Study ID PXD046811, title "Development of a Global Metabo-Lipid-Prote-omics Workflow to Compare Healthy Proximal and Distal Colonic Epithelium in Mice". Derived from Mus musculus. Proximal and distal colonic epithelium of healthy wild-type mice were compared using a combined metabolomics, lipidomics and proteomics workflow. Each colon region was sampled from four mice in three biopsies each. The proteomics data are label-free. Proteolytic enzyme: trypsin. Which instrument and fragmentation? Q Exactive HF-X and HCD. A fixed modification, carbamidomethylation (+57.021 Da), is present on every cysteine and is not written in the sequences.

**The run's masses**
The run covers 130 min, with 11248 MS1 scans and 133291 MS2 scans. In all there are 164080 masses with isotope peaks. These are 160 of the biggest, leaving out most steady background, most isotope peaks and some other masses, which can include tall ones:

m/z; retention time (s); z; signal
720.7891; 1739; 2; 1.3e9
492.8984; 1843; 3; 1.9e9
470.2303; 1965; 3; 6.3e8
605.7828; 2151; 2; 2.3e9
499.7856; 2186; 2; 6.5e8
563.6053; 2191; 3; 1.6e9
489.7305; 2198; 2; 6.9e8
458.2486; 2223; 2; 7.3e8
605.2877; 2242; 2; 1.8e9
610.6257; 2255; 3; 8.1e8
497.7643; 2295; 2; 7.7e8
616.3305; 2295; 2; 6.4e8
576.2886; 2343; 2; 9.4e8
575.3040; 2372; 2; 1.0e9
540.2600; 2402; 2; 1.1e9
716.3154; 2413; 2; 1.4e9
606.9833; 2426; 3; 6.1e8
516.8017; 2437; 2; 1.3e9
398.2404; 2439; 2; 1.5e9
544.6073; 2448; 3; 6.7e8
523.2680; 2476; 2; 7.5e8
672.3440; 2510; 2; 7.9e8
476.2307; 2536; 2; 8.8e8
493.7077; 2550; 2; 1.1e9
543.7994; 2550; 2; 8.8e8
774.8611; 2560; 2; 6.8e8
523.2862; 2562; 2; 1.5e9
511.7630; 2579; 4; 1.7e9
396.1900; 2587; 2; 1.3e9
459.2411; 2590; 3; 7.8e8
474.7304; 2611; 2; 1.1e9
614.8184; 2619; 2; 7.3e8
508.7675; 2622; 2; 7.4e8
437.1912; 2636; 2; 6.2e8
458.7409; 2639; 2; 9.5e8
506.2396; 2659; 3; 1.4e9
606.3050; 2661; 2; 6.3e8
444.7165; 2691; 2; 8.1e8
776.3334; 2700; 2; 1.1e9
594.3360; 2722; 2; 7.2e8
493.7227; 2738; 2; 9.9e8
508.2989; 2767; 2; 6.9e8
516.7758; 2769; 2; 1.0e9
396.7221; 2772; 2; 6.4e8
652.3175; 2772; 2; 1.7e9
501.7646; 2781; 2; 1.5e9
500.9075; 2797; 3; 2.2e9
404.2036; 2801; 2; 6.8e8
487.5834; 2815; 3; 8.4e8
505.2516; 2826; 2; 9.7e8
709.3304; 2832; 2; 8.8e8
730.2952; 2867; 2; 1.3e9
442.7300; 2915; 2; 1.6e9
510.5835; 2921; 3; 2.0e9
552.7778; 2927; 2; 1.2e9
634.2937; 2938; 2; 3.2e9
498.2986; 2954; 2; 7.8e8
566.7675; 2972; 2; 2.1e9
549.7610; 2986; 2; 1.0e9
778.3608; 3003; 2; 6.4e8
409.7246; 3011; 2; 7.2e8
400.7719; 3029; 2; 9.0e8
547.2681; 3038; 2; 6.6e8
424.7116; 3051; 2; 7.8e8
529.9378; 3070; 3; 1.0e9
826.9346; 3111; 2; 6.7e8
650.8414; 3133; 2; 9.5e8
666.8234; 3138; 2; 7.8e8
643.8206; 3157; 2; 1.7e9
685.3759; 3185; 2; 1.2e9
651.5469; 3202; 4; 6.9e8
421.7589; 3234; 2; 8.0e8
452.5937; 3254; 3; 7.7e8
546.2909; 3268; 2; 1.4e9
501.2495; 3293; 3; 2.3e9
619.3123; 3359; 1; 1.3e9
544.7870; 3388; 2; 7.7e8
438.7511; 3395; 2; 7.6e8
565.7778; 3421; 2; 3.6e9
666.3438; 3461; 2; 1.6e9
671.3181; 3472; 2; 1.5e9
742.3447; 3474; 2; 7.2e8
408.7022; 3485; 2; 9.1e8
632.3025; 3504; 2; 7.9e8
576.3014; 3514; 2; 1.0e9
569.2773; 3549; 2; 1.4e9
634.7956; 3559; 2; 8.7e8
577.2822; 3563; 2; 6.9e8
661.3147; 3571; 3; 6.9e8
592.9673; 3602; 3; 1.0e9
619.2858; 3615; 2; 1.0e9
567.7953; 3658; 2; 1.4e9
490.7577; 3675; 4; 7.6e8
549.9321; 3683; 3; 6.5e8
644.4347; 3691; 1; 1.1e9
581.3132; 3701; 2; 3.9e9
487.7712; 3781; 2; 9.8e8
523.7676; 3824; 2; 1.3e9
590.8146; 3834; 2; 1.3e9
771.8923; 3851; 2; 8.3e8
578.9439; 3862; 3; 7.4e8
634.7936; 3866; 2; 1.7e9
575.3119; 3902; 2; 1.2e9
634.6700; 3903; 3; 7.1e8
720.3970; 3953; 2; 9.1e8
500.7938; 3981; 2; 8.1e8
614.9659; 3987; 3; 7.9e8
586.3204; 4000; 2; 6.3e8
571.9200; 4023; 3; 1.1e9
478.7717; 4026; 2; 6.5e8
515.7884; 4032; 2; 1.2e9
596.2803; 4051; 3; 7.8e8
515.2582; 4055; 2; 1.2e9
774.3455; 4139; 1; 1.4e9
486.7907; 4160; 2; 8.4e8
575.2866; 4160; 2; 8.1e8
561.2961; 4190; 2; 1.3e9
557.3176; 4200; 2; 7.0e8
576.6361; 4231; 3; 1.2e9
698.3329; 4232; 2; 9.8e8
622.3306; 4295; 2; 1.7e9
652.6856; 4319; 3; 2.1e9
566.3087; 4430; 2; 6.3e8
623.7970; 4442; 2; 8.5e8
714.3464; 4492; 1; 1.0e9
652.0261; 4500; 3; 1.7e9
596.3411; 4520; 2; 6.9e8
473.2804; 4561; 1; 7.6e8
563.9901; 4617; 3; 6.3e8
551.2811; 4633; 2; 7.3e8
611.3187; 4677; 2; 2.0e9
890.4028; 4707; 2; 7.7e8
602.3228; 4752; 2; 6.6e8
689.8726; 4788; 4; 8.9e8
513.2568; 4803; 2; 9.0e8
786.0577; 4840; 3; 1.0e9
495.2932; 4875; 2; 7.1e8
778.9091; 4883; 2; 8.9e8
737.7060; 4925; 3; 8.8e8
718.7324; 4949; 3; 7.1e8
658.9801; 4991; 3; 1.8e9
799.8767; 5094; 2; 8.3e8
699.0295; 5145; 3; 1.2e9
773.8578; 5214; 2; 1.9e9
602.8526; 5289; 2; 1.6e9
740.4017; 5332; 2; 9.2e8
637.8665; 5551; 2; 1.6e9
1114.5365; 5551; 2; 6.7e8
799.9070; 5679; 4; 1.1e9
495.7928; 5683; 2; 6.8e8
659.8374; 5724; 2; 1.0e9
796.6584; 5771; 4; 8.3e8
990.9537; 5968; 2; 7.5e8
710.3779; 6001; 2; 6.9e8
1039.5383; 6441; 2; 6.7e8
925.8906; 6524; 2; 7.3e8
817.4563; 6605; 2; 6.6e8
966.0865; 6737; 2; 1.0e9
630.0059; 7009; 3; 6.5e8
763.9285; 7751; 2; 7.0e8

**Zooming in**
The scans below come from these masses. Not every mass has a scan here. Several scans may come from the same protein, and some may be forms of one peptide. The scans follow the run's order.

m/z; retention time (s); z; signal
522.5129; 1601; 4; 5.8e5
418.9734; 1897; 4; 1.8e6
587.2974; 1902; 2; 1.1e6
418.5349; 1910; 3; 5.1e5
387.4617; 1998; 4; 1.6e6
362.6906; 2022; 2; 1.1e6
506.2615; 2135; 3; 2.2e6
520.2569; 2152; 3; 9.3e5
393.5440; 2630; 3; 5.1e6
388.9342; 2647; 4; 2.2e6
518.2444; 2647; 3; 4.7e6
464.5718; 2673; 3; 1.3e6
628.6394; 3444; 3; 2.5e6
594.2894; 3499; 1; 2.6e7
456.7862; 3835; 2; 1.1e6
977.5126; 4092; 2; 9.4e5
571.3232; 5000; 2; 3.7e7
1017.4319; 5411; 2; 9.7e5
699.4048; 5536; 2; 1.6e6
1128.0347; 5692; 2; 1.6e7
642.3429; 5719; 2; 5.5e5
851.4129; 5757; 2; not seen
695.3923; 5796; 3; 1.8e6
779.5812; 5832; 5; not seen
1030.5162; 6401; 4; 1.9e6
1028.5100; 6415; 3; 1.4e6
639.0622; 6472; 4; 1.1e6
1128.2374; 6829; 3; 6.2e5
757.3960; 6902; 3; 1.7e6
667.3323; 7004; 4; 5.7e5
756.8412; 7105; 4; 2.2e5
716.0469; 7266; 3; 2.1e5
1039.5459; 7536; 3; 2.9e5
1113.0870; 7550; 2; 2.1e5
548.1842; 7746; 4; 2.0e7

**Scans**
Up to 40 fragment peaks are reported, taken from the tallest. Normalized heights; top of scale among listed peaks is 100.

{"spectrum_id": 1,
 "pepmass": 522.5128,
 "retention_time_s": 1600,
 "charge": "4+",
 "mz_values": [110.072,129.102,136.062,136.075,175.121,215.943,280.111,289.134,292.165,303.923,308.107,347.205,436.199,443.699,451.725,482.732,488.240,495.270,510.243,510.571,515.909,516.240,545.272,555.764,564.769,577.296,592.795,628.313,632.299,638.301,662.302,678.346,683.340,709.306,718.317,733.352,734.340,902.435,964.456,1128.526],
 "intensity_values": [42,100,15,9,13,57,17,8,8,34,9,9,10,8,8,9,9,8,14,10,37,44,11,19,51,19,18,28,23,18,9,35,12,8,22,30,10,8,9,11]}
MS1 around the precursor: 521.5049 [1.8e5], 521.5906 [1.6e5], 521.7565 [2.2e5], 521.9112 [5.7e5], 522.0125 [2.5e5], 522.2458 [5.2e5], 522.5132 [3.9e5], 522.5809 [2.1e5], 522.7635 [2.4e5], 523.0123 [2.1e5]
Peak assignments: immonium H 110.072, y1-H2O 129.102, immonium Y 136.075, b2 292.165, y5 545.272, b12-NH3^2+ 555.764, y13-NH3^2+ 564.769, b13^2+ 592.795, b14^2+ 628.313, y6 632.299, y7 733.352, y13-NH3 1128.526
Proposed sequence: YKGPARDPGGAGGAVTSSSHSK
P(correct): 0.90
Alternatives: none found
Probable second peptide in the scan: KCFPESHTTEATR/3 at m/z 521.91, with y1 175.121, b2 289.134, y3 347.205, b3 436.199, y5 577.296, b5 662.302, y6 678.346, y8 902.435

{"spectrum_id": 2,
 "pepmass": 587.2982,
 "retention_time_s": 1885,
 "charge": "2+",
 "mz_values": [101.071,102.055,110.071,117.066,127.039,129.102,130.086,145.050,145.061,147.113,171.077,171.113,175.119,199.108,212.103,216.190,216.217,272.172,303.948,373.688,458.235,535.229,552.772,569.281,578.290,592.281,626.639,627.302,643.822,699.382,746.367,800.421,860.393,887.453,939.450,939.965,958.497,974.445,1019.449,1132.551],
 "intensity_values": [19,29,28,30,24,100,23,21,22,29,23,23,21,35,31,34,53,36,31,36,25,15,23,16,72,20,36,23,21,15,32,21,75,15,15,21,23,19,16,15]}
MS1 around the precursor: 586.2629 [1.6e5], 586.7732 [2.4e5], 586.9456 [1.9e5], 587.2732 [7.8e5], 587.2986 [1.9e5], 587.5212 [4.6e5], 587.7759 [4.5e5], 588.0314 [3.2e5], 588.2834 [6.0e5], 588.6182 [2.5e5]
Peak assignments: a1 101.071, immonium E 102.055, y1 175.119, y2 272.172, y4 458.235, precursor-H2O^2+ 578.290, y6 699.382, y7 800.421, y8 887.453, y9 958.497
Proposed sequence: QSASTLQGEPR
P(correct): 0.99
Alternatives: none found

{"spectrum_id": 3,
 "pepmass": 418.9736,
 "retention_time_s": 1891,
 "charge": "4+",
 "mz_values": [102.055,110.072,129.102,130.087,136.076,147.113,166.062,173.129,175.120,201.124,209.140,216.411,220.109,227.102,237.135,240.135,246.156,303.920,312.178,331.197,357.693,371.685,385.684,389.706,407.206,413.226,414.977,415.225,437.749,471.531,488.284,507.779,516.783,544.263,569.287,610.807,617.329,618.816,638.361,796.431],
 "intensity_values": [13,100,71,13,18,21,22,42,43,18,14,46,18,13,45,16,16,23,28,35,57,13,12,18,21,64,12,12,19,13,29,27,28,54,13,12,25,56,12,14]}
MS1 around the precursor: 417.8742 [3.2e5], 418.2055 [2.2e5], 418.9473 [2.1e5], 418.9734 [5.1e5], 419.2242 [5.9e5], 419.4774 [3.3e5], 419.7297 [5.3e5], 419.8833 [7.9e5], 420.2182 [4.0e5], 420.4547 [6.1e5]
Peak assignments: immonium H 110.072, int. TV-CO 173.129, y1 175.120, int. TV 201.124, a2 209.140, b2 237.135, y2 312.178, y3 413.226, b9-H2O^2+ 507.779, b9^2+ 516.783, y4 544.263, y9^2+ 569.287, y10^2+ 618.816
Proposed sequence: VHTVVDRPQPMTHR
P(correct): 0.99
Alternatives: none found

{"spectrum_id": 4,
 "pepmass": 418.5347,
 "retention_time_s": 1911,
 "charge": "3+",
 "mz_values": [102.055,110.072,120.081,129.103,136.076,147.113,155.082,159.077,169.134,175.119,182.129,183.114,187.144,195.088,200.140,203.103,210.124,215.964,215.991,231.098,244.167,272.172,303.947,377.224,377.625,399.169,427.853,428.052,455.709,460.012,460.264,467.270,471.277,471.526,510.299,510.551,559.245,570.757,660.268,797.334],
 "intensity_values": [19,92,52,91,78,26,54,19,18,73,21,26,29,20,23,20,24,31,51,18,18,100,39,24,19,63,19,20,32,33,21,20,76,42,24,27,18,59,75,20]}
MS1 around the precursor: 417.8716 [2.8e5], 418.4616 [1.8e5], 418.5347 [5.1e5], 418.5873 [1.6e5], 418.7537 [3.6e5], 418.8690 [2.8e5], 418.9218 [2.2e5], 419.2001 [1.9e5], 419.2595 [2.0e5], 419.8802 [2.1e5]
Peak assignments: immonium E 102.055, immonium H 110.072, y1 175.119, a2 187.144, y6^2+ 399.169, y7^2+ 455.709, y9^2+ 570.757, y5 660.268, y6 797.334
Proposed sequence: LTELHGCMHR
P(correct): 0.99
Alternatives: none found

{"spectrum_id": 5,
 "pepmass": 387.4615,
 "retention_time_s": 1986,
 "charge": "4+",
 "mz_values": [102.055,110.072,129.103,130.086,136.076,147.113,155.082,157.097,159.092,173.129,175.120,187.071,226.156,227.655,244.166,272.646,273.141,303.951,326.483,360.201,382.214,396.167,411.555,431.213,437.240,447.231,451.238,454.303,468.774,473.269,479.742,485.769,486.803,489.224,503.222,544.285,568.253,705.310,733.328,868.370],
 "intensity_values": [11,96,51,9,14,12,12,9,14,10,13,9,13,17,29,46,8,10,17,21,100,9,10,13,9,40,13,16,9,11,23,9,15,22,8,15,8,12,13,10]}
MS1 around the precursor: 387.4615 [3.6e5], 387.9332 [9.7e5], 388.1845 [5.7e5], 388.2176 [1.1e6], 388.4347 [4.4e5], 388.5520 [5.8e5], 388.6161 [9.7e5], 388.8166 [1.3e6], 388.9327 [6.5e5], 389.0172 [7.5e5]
Peak assignments: immonium E 102.055, immonium H 110.072, y1-H2O 129.103, y1-NH3 130.086, y1 147.113, y9^2+ 486.803
Proposed sequence: SGEAETPPKHPGVLK
P(correct): 0.60
Alternatives: other [0.40]

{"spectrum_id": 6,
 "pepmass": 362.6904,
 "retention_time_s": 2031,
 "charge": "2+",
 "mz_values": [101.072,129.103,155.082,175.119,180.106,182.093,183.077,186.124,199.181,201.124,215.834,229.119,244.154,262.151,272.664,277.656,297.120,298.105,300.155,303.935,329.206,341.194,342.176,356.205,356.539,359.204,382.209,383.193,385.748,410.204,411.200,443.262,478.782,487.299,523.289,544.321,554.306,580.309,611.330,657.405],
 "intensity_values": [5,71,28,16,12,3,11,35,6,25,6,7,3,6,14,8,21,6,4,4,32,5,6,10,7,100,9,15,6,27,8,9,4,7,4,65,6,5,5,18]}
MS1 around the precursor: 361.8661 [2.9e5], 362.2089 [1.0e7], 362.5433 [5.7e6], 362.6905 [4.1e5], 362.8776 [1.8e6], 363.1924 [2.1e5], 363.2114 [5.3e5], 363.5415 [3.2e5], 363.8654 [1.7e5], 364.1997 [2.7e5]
Peak assignments: b2 155.082, y1 175.119, y2 262.151, y3-H2O 341.194, y3-NH3 342.176, y3 359.204
Proposed sequence: GPGPGPSR
P(correct): 0.40
Alternatives: other [0.60]

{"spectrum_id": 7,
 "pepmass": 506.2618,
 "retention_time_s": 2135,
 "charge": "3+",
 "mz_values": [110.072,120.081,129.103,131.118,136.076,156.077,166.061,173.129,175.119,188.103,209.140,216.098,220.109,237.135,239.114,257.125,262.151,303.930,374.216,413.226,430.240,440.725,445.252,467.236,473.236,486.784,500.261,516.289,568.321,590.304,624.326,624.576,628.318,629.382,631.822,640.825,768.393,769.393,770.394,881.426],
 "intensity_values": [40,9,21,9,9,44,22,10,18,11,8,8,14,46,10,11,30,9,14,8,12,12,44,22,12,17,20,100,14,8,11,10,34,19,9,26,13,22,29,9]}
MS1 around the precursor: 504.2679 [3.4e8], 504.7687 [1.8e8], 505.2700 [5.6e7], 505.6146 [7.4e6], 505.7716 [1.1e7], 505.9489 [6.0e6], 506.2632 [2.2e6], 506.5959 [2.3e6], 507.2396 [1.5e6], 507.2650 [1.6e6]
Compared with scan 3, the neutral mass is about 156.10 Da lighter. Shared peaks include scan 3's b2. Moved by the same mass: that scan's y2 to 156.077 (y1 here), y3 to 257.125 (y2 here).
Peak assignments: immonium H 110.072, y1 156.077, a2 209.140, b2 237.135, y2-H2O 239.114, y2 257.125, y12^3+ 473.236, precursor-H2O^3+ 500.261, y10^2+ 590.304, y11-H2O^2+ 631.822, y11^2+ 640.825
Proposed sequence: VHTVVDRPQPMTH
P(correct): 0.85
Alternatives: other [0.15]

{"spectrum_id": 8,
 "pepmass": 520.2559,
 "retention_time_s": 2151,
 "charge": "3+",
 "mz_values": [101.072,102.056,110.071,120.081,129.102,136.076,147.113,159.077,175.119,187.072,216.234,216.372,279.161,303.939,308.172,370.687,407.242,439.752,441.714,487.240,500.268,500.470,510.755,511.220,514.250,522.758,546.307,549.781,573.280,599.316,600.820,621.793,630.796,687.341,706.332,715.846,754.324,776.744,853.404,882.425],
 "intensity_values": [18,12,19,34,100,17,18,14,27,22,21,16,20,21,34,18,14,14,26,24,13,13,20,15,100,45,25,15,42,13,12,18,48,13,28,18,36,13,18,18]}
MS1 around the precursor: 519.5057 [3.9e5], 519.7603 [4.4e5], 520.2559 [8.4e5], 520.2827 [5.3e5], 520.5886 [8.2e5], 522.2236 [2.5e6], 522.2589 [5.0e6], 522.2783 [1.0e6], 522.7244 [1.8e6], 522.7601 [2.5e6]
Peak assignments: a1 101.072, immonium E 102.056, y1 175.119, y4^2+ 279.161, y6-NH3^2+ 370.687, y8^2+ 487.240, precursor-H2O^3+ 514.250, y9^2+ 522.758, y10^2+ 573.280, y11-H2O^2+ 621.793, y11^2+ 630.796, y12^2+ 687.341, y13^2+ 715.846
Proposed sequence: QGLDTASEAEPERR
P(correct): 0.99
Alternatives: none found

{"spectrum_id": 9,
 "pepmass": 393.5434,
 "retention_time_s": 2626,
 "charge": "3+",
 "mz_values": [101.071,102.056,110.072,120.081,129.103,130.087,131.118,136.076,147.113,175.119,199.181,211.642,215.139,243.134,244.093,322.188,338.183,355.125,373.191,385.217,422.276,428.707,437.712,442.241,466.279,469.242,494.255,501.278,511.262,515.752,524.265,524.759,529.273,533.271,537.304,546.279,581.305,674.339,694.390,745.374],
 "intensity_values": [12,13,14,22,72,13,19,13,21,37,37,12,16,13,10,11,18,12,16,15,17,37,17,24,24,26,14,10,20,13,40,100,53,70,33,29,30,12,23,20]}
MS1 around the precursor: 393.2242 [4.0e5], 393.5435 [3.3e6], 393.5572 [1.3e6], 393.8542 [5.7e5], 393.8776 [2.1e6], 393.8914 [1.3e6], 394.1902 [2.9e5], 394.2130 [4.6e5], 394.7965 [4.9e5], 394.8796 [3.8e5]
Peak assignments: immonium Q 101.071, immonium E 102.056, immonium Y 136.076, y1 175.119, y2 338.183, y3 466.279, y7^2+ 469.242, y8-H2O^2+ 524.265, y8-NH3^2+ 524.759, y8^2+ 533.271, y4 581.305, y5 694.390
Proposed sequence: LQNELDKYR
P(correct): 0.99
Alternatives: none found

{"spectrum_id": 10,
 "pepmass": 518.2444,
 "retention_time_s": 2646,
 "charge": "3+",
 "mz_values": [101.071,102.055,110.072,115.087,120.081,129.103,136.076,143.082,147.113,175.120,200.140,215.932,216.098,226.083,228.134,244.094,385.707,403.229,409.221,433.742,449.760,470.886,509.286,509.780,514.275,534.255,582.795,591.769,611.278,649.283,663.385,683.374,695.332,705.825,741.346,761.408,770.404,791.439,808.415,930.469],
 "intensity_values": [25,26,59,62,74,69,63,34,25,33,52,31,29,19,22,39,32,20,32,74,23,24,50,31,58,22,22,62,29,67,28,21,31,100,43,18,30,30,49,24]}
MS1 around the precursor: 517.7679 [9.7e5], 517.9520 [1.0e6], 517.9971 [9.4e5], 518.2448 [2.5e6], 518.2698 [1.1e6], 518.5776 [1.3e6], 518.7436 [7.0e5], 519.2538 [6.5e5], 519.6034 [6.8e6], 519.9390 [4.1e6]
Peak assignments: immonium H 110.072, a2 115.087, immonium F 120.081, immonium Y 136.076, b2 143.082, y1 175.120, y3 409.221, y11^3+ 470.886, y8^2+ 534.255, y9^2+ 591.769, y5 611.278, y10^2+ 649.283, y11^2+ 705.825, y12^2+ 741.346
Proposed sequence: AALDDRYHSDFSR
P(correct): 0.99
Alternatives: none found

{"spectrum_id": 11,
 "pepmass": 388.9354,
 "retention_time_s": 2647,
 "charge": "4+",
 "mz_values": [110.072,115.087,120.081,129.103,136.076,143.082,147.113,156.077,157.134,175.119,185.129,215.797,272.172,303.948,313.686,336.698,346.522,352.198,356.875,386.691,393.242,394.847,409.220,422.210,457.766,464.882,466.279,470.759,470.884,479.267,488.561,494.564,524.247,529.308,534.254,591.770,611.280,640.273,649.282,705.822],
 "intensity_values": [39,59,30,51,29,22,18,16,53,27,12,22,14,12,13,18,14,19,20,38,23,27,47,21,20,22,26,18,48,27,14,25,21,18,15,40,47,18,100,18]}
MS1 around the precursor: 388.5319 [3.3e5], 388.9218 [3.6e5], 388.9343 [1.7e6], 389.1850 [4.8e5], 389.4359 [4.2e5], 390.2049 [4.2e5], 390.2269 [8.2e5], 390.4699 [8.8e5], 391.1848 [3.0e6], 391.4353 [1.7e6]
The same neutral mass as scan 10, at another charge and at about the same time. The peaks in common include that scan's y1, y3, y5, y8^2+, y9^2+, y10^2+, y11^2+ and y11^3+.
Peak assignments: immonium H 110.072, a2 115.087, immonium F 120.081, immonium Y 136.076, b2 143.082, int. AL-CO 157.134, y1 175.119, int. AL 185.129, y9^3+ 394.847, y3 409.220, y11^3+ 470.884, y12^3+ 494.564, y4 524.247, y8^2+ 534.254, y9^2+ 591.770, y5 611.280, y10-H2O^2+ 640.273, y10^2+ 649.282, y11^2+ 705.822
Proposed sequence: AALDDRYHSDFSR
P(correct): 0.99
Alternatives: none found

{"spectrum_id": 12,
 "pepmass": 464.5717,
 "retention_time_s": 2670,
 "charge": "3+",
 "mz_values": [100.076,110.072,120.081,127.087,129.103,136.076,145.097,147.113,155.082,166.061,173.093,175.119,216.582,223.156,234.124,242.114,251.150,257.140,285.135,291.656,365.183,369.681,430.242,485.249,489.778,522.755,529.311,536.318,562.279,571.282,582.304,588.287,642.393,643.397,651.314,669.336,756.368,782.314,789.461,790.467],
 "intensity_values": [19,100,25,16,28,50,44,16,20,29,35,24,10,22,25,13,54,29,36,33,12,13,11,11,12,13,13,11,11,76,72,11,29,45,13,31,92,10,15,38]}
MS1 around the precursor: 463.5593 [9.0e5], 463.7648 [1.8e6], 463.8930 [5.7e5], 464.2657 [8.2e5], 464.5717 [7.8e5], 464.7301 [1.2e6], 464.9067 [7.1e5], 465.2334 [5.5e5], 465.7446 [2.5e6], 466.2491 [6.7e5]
Peak assignments: immonium H 110.072, immonium F 120.081, y1 175.119, a2 223.156, b2 251.150, y9^2+ 522.755, y4 536.318, y10-H2O^2+ 562.279, y10^2+ 571.282
Proposed sequence: LHPGCGPHTIFR
P(correct): 0.90
Alternatives: none found
Probable second peptide in the scan: HFIVPASR/2 at m/z 463.76, with b2 285.135, y4 430.242, y5 529.311, y6 642.393, y7 789.461

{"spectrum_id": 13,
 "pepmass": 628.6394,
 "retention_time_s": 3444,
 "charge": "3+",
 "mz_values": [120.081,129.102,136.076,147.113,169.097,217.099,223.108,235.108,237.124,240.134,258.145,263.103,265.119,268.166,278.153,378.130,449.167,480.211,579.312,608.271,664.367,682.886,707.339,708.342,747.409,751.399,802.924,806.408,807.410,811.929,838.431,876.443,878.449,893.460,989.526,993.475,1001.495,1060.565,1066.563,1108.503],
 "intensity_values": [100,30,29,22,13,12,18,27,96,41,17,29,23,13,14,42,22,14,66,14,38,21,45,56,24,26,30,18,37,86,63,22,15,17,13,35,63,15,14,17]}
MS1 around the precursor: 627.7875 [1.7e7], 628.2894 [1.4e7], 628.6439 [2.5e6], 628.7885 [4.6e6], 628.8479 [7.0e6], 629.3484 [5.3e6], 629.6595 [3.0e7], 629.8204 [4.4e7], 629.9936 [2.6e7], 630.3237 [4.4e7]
Peak assignments: y1-H2O 129.102, y1 147.113, y8 807.410
Proposed sequence: CVGNHILGPESGASCVVK
P(correct): 0.60
Alternatives: other [0.40]
Probable second peptide in the scan: FDDAVVQSDMK/2 at m/z 627.79, with b2 263.103, y2 278.153, b3 378.130, b4 449.167, y4 480.211, y5 608.271, y6 707.339, y7 806.408

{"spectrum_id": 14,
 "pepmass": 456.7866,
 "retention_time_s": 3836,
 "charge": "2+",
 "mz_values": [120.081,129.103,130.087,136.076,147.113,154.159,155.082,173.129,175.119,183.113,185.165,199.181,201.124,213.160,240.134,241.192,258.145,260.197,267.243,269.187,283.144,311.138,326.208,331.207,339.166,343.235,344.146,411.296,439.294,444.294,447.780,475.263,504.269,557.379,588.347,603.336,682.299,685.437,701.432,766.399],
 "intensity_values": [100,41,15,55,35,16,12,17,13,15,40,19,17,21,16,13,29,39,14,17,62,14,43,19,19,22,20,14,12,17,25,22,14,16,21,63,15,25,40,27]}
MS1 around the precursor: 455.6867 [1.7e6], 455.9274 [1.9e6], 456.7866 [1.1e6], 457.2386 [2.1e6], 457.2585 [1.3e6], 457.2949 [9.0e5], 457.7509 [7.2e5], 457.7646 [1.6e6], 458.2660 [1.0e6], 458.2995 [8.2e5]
Peak assignments: y1 175.119, y3 331.207, b3-NH3 339.166, y4 444.294, precursor-H2O^2+ 447.780, y5 557.379, y6 685.437
Proposed sequence: QVQLLGVR
P(correct): 0.90
Alternatives: none found

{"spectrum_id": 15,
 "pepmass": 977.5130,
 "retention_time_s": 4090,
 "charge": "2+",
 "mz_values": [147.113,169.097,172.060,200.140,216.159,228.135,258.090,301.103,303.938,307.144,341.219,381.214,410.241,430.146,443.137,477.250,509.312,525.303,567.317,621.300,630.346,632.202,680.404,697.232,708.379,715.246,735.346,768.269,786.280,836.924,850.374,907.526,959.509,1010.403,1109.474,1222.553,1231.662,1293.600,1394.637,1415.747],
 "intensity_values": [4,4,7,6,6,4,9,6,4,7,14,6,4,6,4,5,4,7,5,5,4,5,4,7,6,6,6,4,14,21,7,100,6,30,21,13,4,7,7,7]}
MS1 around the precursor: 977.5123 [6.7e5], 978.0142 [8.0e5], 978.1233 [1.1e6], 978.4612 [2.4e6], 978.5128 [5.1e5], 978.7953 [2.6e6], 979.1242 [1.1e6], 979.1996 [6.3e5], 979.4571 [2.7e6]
Peak assignments: y1 147.113, b2 169.097, y3 341.219, y4-H2O 410.241, y5 525.303, y15^2+ 708.379, y17^2+ 836.924, y13 1231.662, y15 1415.747
Proposed sequence: APIPCPSPSPAPSAVPSPPK
P(correct): 0.90
Alternatives: none found

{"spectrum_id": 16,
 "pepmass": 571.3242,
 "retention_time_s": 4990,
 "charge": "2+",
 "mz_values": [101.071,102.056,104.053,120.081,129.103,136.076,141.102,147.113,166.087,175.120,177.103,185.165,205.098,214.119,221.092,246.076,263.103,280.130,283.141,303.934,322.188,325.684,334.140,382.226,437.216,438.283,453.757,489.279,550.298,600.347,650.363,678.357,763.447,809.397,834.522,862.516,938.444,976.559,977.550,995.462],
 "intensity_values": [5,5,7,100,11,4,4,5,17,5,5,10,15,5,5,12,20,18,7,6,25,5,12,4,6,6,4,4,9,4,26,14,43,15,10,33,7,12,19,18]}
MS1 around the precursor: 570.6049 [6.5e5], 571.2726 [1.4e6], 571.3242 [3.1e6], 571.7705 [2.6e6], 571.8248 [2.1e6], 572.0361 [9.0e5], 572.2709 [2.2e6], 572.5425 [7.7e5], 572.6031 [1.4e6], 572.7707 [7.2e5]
Peak assignments: no assignments
Proposed sequence: not identified
Some peaks fit a peptide that may have been co-isolated: FGEMQLDFR/2 at m/z 571.77, with y1 175.120, b2 205.098, y2 322.188, b3 334.140, y3 437.216, y4 550.298, y5 678.357, y6 809.397, y7 938.444, y8 995.462

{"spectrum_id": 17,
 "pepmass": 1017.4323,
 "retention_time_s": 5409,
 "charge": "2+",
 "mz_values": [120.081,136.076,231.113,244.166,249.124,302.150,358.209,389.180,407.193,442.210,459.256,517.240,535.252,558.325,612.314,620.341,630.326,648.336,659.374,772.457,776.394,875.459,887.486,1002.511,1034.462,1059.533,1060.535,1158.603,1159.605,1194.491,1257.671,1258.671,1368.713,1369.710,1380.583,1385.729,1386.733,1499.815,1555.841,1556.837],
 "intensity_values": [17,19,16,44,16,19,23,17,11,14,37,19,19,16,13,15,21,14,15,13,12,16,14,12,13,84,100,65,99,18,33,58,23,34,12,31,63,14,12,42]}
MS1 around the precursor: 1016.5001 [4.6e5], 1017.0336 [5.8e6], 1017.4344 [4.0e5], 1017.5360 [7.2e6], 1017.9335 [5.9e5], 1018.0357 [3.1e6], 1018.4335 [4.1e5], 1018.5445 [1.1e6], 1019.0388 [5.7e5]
Peak assignments: immonium F 120.081, immonium Y 136.076, y9 1034.462, y10 1194.491, y11 1380.583
Proposed sequence: AAYSNFWCGMTSQGYYK
P(correct): 0.60
Alternatives: other [0.40]

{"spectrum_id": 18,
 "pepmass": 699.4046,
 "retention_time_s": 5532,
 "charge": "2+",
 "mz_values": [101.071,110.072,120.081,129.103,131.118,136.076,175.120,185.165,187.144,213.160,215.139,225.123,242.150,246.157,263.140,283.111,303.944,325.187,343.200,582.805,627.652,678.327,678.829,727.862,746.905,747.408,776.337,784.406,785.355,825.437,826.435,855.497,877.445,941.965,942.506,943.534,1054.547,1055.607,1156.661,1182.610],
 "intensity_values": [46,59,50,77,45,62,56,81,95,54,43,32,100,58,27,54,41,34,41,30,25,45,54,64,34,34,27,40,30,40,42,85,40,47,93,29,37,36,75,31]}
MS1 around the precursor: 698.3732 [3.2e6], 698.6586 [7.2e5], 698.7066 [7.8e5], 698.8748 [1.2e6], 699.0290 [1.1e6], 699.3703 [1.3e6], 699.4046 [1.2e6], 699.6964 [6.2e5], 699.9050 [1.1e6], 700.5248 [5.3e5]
Peak assignments: immonium Q 101.071, y1-H2O 129.103, b2-NH3 225.123, b2 242.150, b3-H2O 325.187, b3 343.200, y8 855.497, y10 1055.607, y11 1156.661
Proposed sequence: LQTLSPAQLLEGK
P(correct): 0.90
Alternatives: none found

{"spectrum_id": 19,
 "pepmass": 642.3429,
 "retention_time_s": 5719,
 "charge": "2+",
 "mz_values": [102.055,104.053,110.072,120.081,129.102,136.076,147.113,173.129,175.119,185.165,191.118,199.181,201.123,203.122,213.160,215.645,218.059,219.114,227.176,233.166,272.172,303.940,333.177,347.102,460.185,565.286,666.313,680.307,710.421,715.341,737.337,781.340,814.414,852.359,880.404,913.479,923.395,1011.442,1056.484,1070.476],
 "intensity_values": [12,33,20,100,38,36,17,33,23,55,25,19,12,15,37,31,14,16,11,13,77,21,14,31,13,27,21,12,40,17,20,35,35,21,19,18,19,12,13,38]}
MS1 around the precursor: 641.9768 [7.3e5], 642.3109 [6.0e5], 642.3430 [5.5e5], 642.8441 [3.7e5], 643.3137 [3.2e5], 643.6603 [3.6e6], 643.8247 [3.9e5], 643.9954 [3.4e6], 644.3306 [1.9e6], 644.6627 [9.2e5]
Peak assignments: immonium E 102.055, y1 175.119, b2 218.059, y2 272.172, b3 347.102, b4 460.185, y6 710.421
Proposed sequence: CGELLPLIDPR selected as M+1
P(correct): 0.90
Alternatives: none found

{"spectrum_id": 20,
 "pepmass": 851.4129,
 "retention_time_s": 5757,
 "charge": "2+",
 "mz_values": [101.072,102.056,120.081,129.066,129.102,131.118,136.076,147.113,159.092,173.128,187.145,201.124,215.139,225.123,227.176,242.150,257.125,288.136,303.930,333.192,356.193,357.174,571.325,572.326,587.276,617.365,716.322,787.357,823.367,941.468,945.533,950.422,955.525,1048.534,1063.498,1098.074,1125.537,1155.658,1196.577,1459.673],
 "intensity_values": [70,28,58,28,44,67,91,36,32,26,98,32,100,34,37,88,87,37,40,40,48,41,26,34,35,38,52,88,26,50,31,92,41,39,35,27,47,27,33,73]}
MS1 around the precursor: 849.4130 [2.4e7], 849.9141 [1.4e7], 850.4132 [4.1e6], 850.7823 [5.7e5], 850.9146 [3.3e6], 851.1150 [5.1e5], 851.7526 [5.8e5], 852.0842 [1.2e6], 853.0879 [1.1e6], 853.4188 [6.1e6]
Peak assignments: no assignments
Proposed sequence: unknown

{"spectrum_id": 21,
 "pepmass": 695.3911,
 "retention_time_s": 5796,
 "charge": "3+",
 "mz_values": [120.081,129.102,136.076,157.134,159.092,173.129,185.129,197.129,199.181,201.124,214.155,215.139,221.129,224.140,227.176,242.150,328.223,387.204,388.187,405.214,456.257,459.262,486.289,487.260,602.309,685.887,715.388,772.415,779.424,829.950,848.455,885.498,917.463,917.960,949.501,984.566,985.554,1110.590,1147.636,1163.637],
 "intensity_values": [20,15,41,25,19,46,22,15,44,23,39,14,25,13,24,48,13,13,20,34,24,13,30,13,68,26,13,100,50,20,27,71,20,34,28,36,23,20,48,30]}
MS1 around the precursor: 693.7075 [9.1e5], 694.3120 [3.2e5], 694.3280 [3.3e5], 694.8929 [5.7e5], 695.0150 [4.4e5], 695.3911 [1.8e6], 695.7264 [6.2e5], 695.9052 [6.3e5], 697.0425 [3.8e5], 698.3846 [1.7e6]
Peak assignments: a2 157.134, b2 185.129, y4 456.257, y14^2+ 779.424, y15^2+ 829.950
Proposed sequence: ALAGLTPEVQVEGLLHPSPR
P(correct): 0.60
Alternatives: other [0.40]
Probable second peptide in the scan: QLYVLGLPAMQR/2 at m/z 694.89, with b2 242.150, b3 405.214, y5 602.309, y6 715.388, y7 772.415, y8 885.498, y9 984.566, y10 1147.636

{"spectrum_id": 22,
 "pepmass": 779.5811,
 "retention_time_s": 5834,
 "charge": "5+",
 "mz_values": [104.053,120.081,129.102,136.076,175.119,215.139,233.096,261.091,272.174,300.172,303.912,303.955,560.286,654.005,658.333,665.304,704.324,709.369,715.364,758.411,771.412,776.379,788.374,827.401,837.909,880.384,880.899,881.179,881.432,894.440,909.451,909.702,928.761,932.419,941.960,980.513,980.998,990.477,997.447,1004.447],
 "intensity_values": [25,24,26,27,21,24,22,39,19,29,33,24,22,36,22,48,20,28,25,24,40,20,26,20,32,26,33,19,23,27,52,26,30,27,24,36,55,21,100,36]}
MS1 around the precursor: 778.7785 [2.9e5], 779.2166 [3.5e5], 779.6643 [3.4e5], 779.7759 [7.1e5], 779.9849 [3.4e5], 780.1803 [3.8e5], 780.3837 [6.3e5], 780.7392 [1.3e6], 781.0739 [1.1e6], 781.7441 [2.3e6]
Peak assignments: immonium M 104.053, y1 175.119, a2 233.096, b2 261.091, y2 272.174, y16^3+ 665.304, b14^2+ 788.374, b15^2+ 837.909, y14^2+ 880.384, b16^2+ 894.440, b8 909.451, y16^2+ 997.447
Proposed sequence: MEIVDHALHALTDEVIIPHSGWEREPNEDCKPR
P(correct): 0.90
Alternatives: none found

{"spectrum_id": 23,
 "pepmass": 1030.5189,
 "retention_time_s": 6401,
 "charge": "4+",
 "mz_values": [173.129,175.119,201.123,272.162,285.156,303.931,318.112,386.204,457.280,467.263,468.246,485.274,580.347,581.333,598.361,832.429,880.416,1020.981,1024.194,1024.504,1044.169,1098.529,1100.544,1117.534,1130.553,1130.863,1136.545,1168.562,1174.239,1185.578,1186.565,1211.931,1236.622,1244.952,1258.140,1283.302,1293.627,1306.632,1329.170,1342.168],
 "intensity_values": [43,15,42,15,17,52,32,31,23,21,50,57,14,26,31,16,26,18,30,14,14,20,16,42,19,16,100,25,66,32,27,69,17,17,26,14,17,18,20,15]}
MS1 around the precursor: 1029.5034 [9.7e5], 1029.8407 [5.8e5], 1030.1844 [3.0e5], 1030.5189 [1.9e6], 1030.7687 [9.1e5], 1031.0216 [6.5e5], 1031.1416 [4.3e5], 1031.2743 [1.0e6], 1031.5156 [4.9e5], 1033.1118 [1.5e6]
Peak assignments: no assignments
Proposed sequence: none found

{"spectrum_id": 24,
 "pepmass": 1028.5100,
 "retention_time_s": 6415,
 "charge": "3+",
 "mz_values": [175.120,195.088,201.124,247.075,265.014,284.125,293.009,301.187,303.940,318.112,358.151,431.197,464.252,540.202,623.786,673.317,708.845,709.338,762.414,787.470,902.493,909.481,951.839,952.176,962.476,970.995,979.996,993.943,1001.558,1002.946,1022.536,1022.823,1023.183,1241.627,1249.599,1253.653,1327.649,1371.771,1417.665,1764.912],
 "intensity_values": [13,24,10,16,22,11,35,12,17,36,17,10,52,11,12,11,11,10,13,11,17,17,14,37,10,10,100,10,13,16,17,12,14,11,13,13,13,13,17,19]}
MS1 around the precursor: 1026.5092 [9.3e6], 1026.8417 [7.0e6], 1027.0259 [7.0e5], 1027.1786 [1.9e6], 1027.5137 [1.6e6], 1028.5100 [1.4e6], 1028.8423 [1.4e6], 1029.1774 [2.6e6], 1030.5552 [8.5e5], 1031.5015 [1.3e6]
Peak assignments: int. PAD 284.125, y4 464.252, b6-NH3 540.202, b12-H2O^2+ 623.786, b13-H2O^2+ 673.317, b14-H2O^2+ 708.845, b14-NH3^2+ 709.338, y7 762.414, y8 909.481, precursor-NH3^3+ 1022.823, y12 1253.653, b14-NH3 1417.665
Proposed sequence: QQGAGDLCPSHLVAPADLGSSLFANIPGYK
P(correct): 0.60
Alternatives: other [0.40]

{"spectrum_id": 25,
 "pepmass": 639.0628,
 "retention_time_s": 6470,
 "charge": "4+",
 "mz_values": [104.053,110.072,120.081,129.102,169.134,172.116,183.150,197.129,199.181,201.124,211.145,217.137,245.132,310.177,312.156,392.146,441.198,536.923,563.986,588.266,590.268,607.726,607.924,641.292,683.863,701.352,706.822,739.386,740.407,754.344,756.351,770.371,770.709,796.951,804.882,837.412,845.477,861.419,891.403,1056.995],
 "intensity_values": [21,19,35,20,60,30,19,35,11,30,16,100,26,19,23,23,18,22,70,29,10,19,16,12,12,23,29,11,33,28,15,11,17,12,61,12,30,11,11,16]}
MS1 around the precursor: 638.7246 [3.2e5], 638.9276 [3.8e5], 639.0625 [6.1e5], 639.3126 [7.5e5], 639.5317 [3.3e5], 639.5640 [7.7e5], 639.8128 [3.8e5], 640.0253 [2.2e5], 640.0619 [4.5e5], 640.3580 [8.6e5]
Peak assignments: immonium M 104.053, immonium H 110.072, immonium F 120.081, y1-H2O 129.102, int. PV-CO 169.134, int. LP-CO 183.150, int. PV 197.129, int. LP 211.145, a2 217.137, b2 245.132, y2 310.177, int. PVD 312.156, int. DEF 392.146, int. PVDE 441.198, y13^3+ 536.923, int. PVDEF 588.266, int. PVMFD 590.268, int. PVDEFL 701.352, y11^2+ 706.822, y6 754.344, y12^2+ 756.351, y19^3+ 770.371, y19^3+ isotope 770.709, y13^2+ 804.882, y14^2+ 861.419, y7 891.403, y17^2+ 1056.995
Proposed sequence: MLPVDEFLPVMFDKHPMSEYK
P(correct): 0.99
Alternatives: none found

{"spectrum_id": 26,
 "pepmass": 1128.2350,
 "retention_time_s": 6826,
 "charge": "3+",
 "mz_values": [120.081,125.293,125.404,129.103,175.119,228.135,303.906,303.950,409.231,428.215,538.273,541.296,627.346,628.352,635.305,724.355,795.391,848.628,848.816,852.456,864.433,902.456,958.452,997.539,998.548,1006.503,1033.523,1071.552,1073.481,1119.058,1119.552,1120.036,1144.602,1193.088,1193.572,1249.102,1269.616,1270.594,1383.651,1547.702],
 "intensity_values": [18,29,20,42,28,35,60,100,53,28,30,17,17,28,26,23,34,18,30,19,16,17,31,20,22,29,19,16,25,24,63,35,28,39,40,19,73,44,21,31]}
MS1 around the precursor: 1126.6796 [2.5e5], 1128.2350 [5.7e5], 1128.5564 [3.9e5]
Peak assignments: immonium F 120.081, y1 175.119, b2 228.135, y3 409.231, b4 428.215, y4 538.273, b5 541.296, y10^2+ 635.305, y5 724.355, y6 795.391, b8-NH3 852.456, y7 958.452, b9 997.539, b9 isotope 998.548, y17^2+ 1006.503, y8 1073.481, y19^2+ 1119.552, b10 1144.602, y20^2+ 1193.088, y10 1269.616, y11 1383.651
Proposed sequence: LNAELSQLQFPEPVGVIYNPVDYAWEPHR selected as M+1
P(correct): 0.90
Alternatives: none found

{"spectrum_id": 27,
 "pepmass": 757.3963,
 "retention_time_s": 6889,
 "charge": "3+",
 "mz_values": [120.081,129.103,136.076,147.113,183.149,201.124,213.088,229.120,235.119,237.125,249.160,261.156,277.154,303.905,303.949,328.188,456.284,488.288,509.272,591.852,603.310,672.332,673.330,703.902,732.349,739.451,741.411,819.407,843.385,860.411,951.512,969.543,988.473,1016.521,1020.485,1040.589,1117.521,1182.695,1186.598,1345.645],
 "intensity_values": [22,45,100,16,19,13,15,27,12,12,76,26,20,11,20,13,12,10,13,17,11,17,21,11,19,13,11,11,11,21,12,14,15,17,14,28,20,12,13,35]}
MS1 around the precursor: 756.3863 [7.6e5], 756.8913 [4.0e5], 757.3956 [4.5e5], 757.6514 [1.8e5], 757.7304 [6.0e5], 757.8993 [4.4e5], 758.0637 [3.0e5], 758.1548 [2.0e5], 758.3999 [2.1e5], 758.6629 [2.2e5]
Peak assignments: y1-H2O 129.103, y1 147.113, y2 261.156, y4 488.288, y5 603.310, y6 732.349, y7-NH3 843.385, y7 860.411, b9 969.543, y8 988.473, b10 1040.589, y9 1117.521
Proposed sequence: KTPMGIILDALEQQEDNINK
P(correct): 0.99
Alternatives: none found

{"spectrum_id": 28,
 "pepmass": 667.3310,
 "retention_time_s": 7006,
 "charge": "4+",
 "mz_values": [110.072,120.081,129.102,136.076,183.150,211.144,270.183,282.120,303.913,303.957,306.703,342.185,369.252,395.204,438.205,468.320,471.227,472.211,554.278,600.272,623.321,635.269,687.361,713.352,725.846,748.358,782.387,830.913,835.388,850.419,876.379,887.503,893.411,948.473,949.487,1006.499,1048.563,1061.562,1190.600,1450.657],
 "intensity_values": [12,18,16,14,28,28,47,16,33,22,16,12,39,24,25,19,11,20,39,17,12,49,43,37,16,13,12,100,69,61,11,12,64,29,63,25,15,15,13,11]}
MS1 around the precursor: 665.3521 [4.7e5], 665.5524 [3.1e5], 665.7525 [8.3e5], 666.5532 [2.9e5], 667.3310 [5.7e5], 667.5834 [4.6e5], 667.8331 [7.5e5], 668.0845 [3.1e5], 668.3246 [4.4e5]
Peak assignments: immonium H 110.072, immonium Y 136.076, int. IP-CO 183.150, int. IP 211.144, b3 282.120, int. PLM 342.185, b4 395.204, b9-H2O^2+ 438.205, int. PLME 471.227, y3 472.211, y13^3+ 554.278, int. PLMEE 600.272, y4 635.269, int. PLMEEL 713.352, y11^2+ 725.846, y5 748.358, y12^2+ 782.387, y13^2+ 830.913, y6 835.388, b9-NH3 876.379, b9 893.411, y7 948.473, b10 1006.499, y8 1061.562, y9 1190.600
Proposed sequence: GSHIPENTGIPLMEELISIYCHR
P(correct): 0.99
Alternatives: none found

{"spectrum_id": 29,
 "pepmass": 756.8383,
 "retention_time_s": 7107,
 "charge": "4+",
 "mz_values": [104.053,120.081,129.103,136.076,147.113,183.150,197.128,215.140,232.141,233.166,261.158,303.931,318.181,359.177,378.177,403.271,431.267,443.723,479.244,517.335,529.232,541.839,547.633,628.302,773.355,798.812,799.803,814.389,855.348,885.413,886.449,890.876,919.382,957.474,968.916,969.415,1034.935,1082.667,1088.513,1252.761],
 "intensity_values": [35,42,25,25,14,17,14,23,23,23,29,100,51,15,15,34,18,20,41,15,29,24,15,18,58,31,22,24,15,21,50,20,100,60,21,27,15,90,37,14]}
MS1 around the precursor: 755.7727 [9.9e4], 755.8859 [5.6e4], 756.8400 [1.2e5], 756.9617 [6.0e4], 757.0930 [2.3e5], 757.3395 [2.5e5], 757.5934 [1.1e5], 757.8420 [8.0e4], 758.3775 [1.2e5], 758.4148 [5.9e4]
Peak assignments: immonium M 104.053, immonium F 120.081, immonium Y 136.076, y2 232.141, int. AMVG 359.177, b8-H2O^2+ 378.177, b9^2+ 443.723, b10^2+ 479.244, y4 529.232, y5 628.302, b8 773.355, y12^2+ 798.812, y6 814.389, y13^2+ 855.348, y7 885.413, b9 886.449, y14^2+ 890.876, y15^2+ 919.382, b10 957.474, y16^2+ 968.916, y16^2+ isotope 969.415, b11 1088.513
Proposed sequence: HAGVYSTGLAMVGAICDFCEAWVCHGR
P(correct): 0.99
Alternatives: none found

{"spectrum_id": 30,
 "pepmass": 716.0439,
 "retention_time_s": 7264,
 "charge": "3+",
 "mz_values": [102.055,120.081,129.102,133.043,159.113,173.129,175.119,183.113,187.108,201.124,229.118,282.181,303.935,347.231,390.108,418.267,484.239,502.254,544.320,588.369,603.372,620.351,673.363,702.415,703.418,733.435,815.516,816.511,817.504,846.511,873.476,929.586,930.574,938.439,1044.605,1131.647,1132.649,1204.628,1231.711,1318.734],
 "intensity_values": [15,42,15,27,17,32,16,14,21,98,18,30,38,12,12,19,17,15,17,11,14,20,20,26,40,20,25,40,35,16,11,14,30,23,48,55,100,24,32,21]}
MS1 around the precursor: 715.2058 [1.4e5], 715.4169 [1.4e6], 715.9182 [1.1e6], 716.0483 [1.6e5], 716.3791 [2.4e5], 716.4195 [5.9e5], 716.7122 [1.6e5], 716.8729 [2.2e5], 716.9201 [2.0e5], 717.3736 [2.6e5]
Peak assignments: immonium E 102.055, immonium F 120.081, y1 175.119, y5 620.351, y6 733.435, y7 846.511, y11-H2O 1318.734
Proposed sequence: HGVMPSAETEFLLIQIFGR selected as M+1
P(correct): 0.60
Alternatives: other [0.40]

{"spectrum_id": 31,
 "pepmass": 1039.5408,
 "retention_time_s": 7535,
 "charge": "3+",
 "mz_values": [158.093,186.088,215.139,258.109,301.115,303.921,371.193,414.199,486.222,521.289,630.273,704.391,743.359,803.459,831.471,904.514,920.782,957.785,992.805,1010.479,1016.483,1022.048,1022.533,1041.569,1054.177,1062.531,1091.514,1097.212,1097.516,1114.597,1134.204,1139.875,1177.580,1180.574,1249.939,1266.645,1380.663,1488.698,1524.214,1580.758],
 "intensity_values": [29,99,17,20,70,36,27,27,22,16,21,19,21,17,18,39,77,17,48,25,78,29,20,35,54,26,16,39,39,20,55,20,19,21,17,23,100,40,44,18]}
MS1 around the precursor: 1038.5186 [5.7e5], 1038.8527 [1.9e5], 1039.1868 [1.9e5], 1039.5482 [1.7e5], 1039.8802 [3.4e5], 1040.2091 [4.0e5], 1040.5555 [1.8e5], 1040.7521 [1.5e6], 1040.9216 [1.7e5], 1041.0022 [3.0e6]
Peak assignments: a2 215.139, b3 371.193, b4 486.222, y7 831.471, y18^2+ 1022.048, y23^2+ 1266.645
Proposed sequence: LEQDVFSALAGQGQIYVHLTDGIWSQIK
P(correct): 0.60
Alternatives: other [0.40]

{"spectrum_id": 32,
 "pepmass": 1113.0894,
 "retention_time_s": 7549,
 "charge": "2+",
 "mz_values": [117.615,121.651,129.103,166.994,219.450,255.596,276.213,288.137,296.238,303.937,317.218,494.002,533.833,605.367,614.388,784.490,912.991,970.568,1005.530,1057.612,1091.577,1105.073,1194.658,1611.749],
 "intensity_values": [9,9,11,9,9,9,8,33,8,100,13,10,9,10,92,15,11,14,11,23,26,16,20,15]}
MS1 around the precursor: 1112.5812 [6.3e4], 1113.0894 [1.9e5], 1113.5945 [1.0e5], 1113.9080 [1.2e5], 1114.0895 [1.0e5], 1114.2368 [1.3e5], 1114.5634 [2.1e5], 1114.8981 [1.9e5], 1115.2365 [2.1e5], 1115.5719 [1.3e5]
Peak assignments: no assignments
Proposed sequence: unidentified

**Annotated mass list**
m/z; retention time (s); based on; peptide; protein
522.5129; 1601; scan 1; YKGPARDPGGAGGAVTSSSHSK; Fam83h
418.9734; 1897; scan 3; VHTVVDRPQPMTHR; Bag3
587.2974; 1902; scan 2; QSASTLQGEPR; Prkg1
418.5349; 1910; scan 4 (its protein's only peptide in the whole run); LTELHGCMHR; Sirt4 (rests on one peptide)
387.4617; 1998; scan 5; SGEAETPPKHPGVLK (uncertain); Bag3, if the peptide is right
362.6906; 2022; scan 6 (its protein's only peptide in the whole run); GPGPGPSR (only a guess); Cdan1, if the peptide is right (rests on one peptide)
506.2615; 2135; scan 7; VHTVVDRPQPMTH; Bag3
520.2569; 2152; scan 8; QGLDTASEAEPERR; Fam83h
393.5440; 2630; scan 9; LQNELDKYR; Prkg1
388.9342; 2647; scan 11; AALDDRYHSDFSR; Safb
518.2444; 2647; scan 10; AALDDRYHSDFSR; Safb
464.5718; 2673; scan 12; LHPGCGPHTIFR; Usp19
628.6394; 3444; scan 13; CVGNHILGPESGASCVVK (uncertain); Vsig10, if the peptide is right
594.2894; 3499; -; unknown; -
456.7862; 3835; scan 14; QVQLLGVR; Smug1
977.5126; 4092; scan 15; APIPCPSPSPAPSAVPSPPK; Bag3
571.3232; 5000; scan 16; unknown; -
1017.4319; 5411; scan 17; AAYSNFWCGMTSQGYYK (uncertain); Colgalt1, if the peptide is right
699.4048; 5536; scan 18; LQTLSPAQLLEGK; Vsig10
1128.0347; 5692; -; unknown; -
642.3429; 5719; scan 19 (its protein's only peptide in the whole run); CGELLPLIDPR selected as M+1; Sirt4 (rests on one peptide)
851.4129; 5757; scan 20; unknown; -
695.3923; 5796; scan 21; ALAGLTPEVQVEGLLHPSPR (uncertain); Smug1, if the peptide is right
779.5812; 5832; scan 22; MEIVDHALHALTDEVIIPHSGWEREPNEDCKPR; Ctnnd1
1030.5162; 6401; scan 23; unknown; -
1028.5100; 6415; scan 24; QQGAGDLCPSHLVAPADLGSSLFANIPGYK (uncertain); Atg7, if the peptide is right
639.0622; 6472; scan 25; MLPVDEFLPVMFDKHPMSEYK; Colgalt1
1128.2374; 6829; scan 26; LNAELSQLQFPEPVGVIYNPVDYAWEPHR selected as M+1; Smug1
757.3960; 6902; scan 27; KTPMGIILDALEQQEDNINK; Arl6ip5
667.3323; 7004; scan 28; GSHIPENTGIPLMEELISIYCHR; Acad11
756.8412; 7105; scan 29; HAGVYSTGLAMVGAICDFCEAWVCHGR; Znf330
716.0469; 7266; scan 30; HGVMPSAETEFLLIQIFGR selected as M+1 (uncertain); Ecsit, if the peptide is right
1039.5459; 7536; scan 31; LEQDVFSALAGQGQIYVHLTDGIWSQIK (uncertain); Gmppa, if the peptide is right
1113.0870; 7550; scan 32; unknown; -
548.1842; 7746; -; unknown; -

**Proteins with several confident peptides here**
- Scans 1 and 8: 2 peptides of Protein FAM83H (Fam83h, Q148V8). These scans cover residues 555-568 and 734-755 of its 1209 residues.
- Scans 2 and 9: 2 peptides of Isoform Beta of cGMP-dependent protein kinase 1 (Prkg1, P0C605-2). These scans cover residues 42-50 and 63-73 of its 686 residues.
- Scans 3, 7 and 15: 3 peptides of BAG family molecular chaperone regulator 3 (Bag3, Q9JLV1). These scans cover residues 301-314 and 374-393 of its 577 residues. Scan 5 may belong here too.
- Scans 4 and 19: 2 peptides of NAD-dependent protein lipoamidase sirtuin-4, mitochondrial (Sirt4, Q8R216). These scans cover residues 154-163 and 301-311 of its 333 residues.
- Scans 14 and 26: 2 peptides of Single-strand selective monofunctional uracil DNA glycosylase (Smug1, Q6P5C5). These scans cover residues 40-68 and 203-210 of its 279 residues. Scan 21 may belong here too.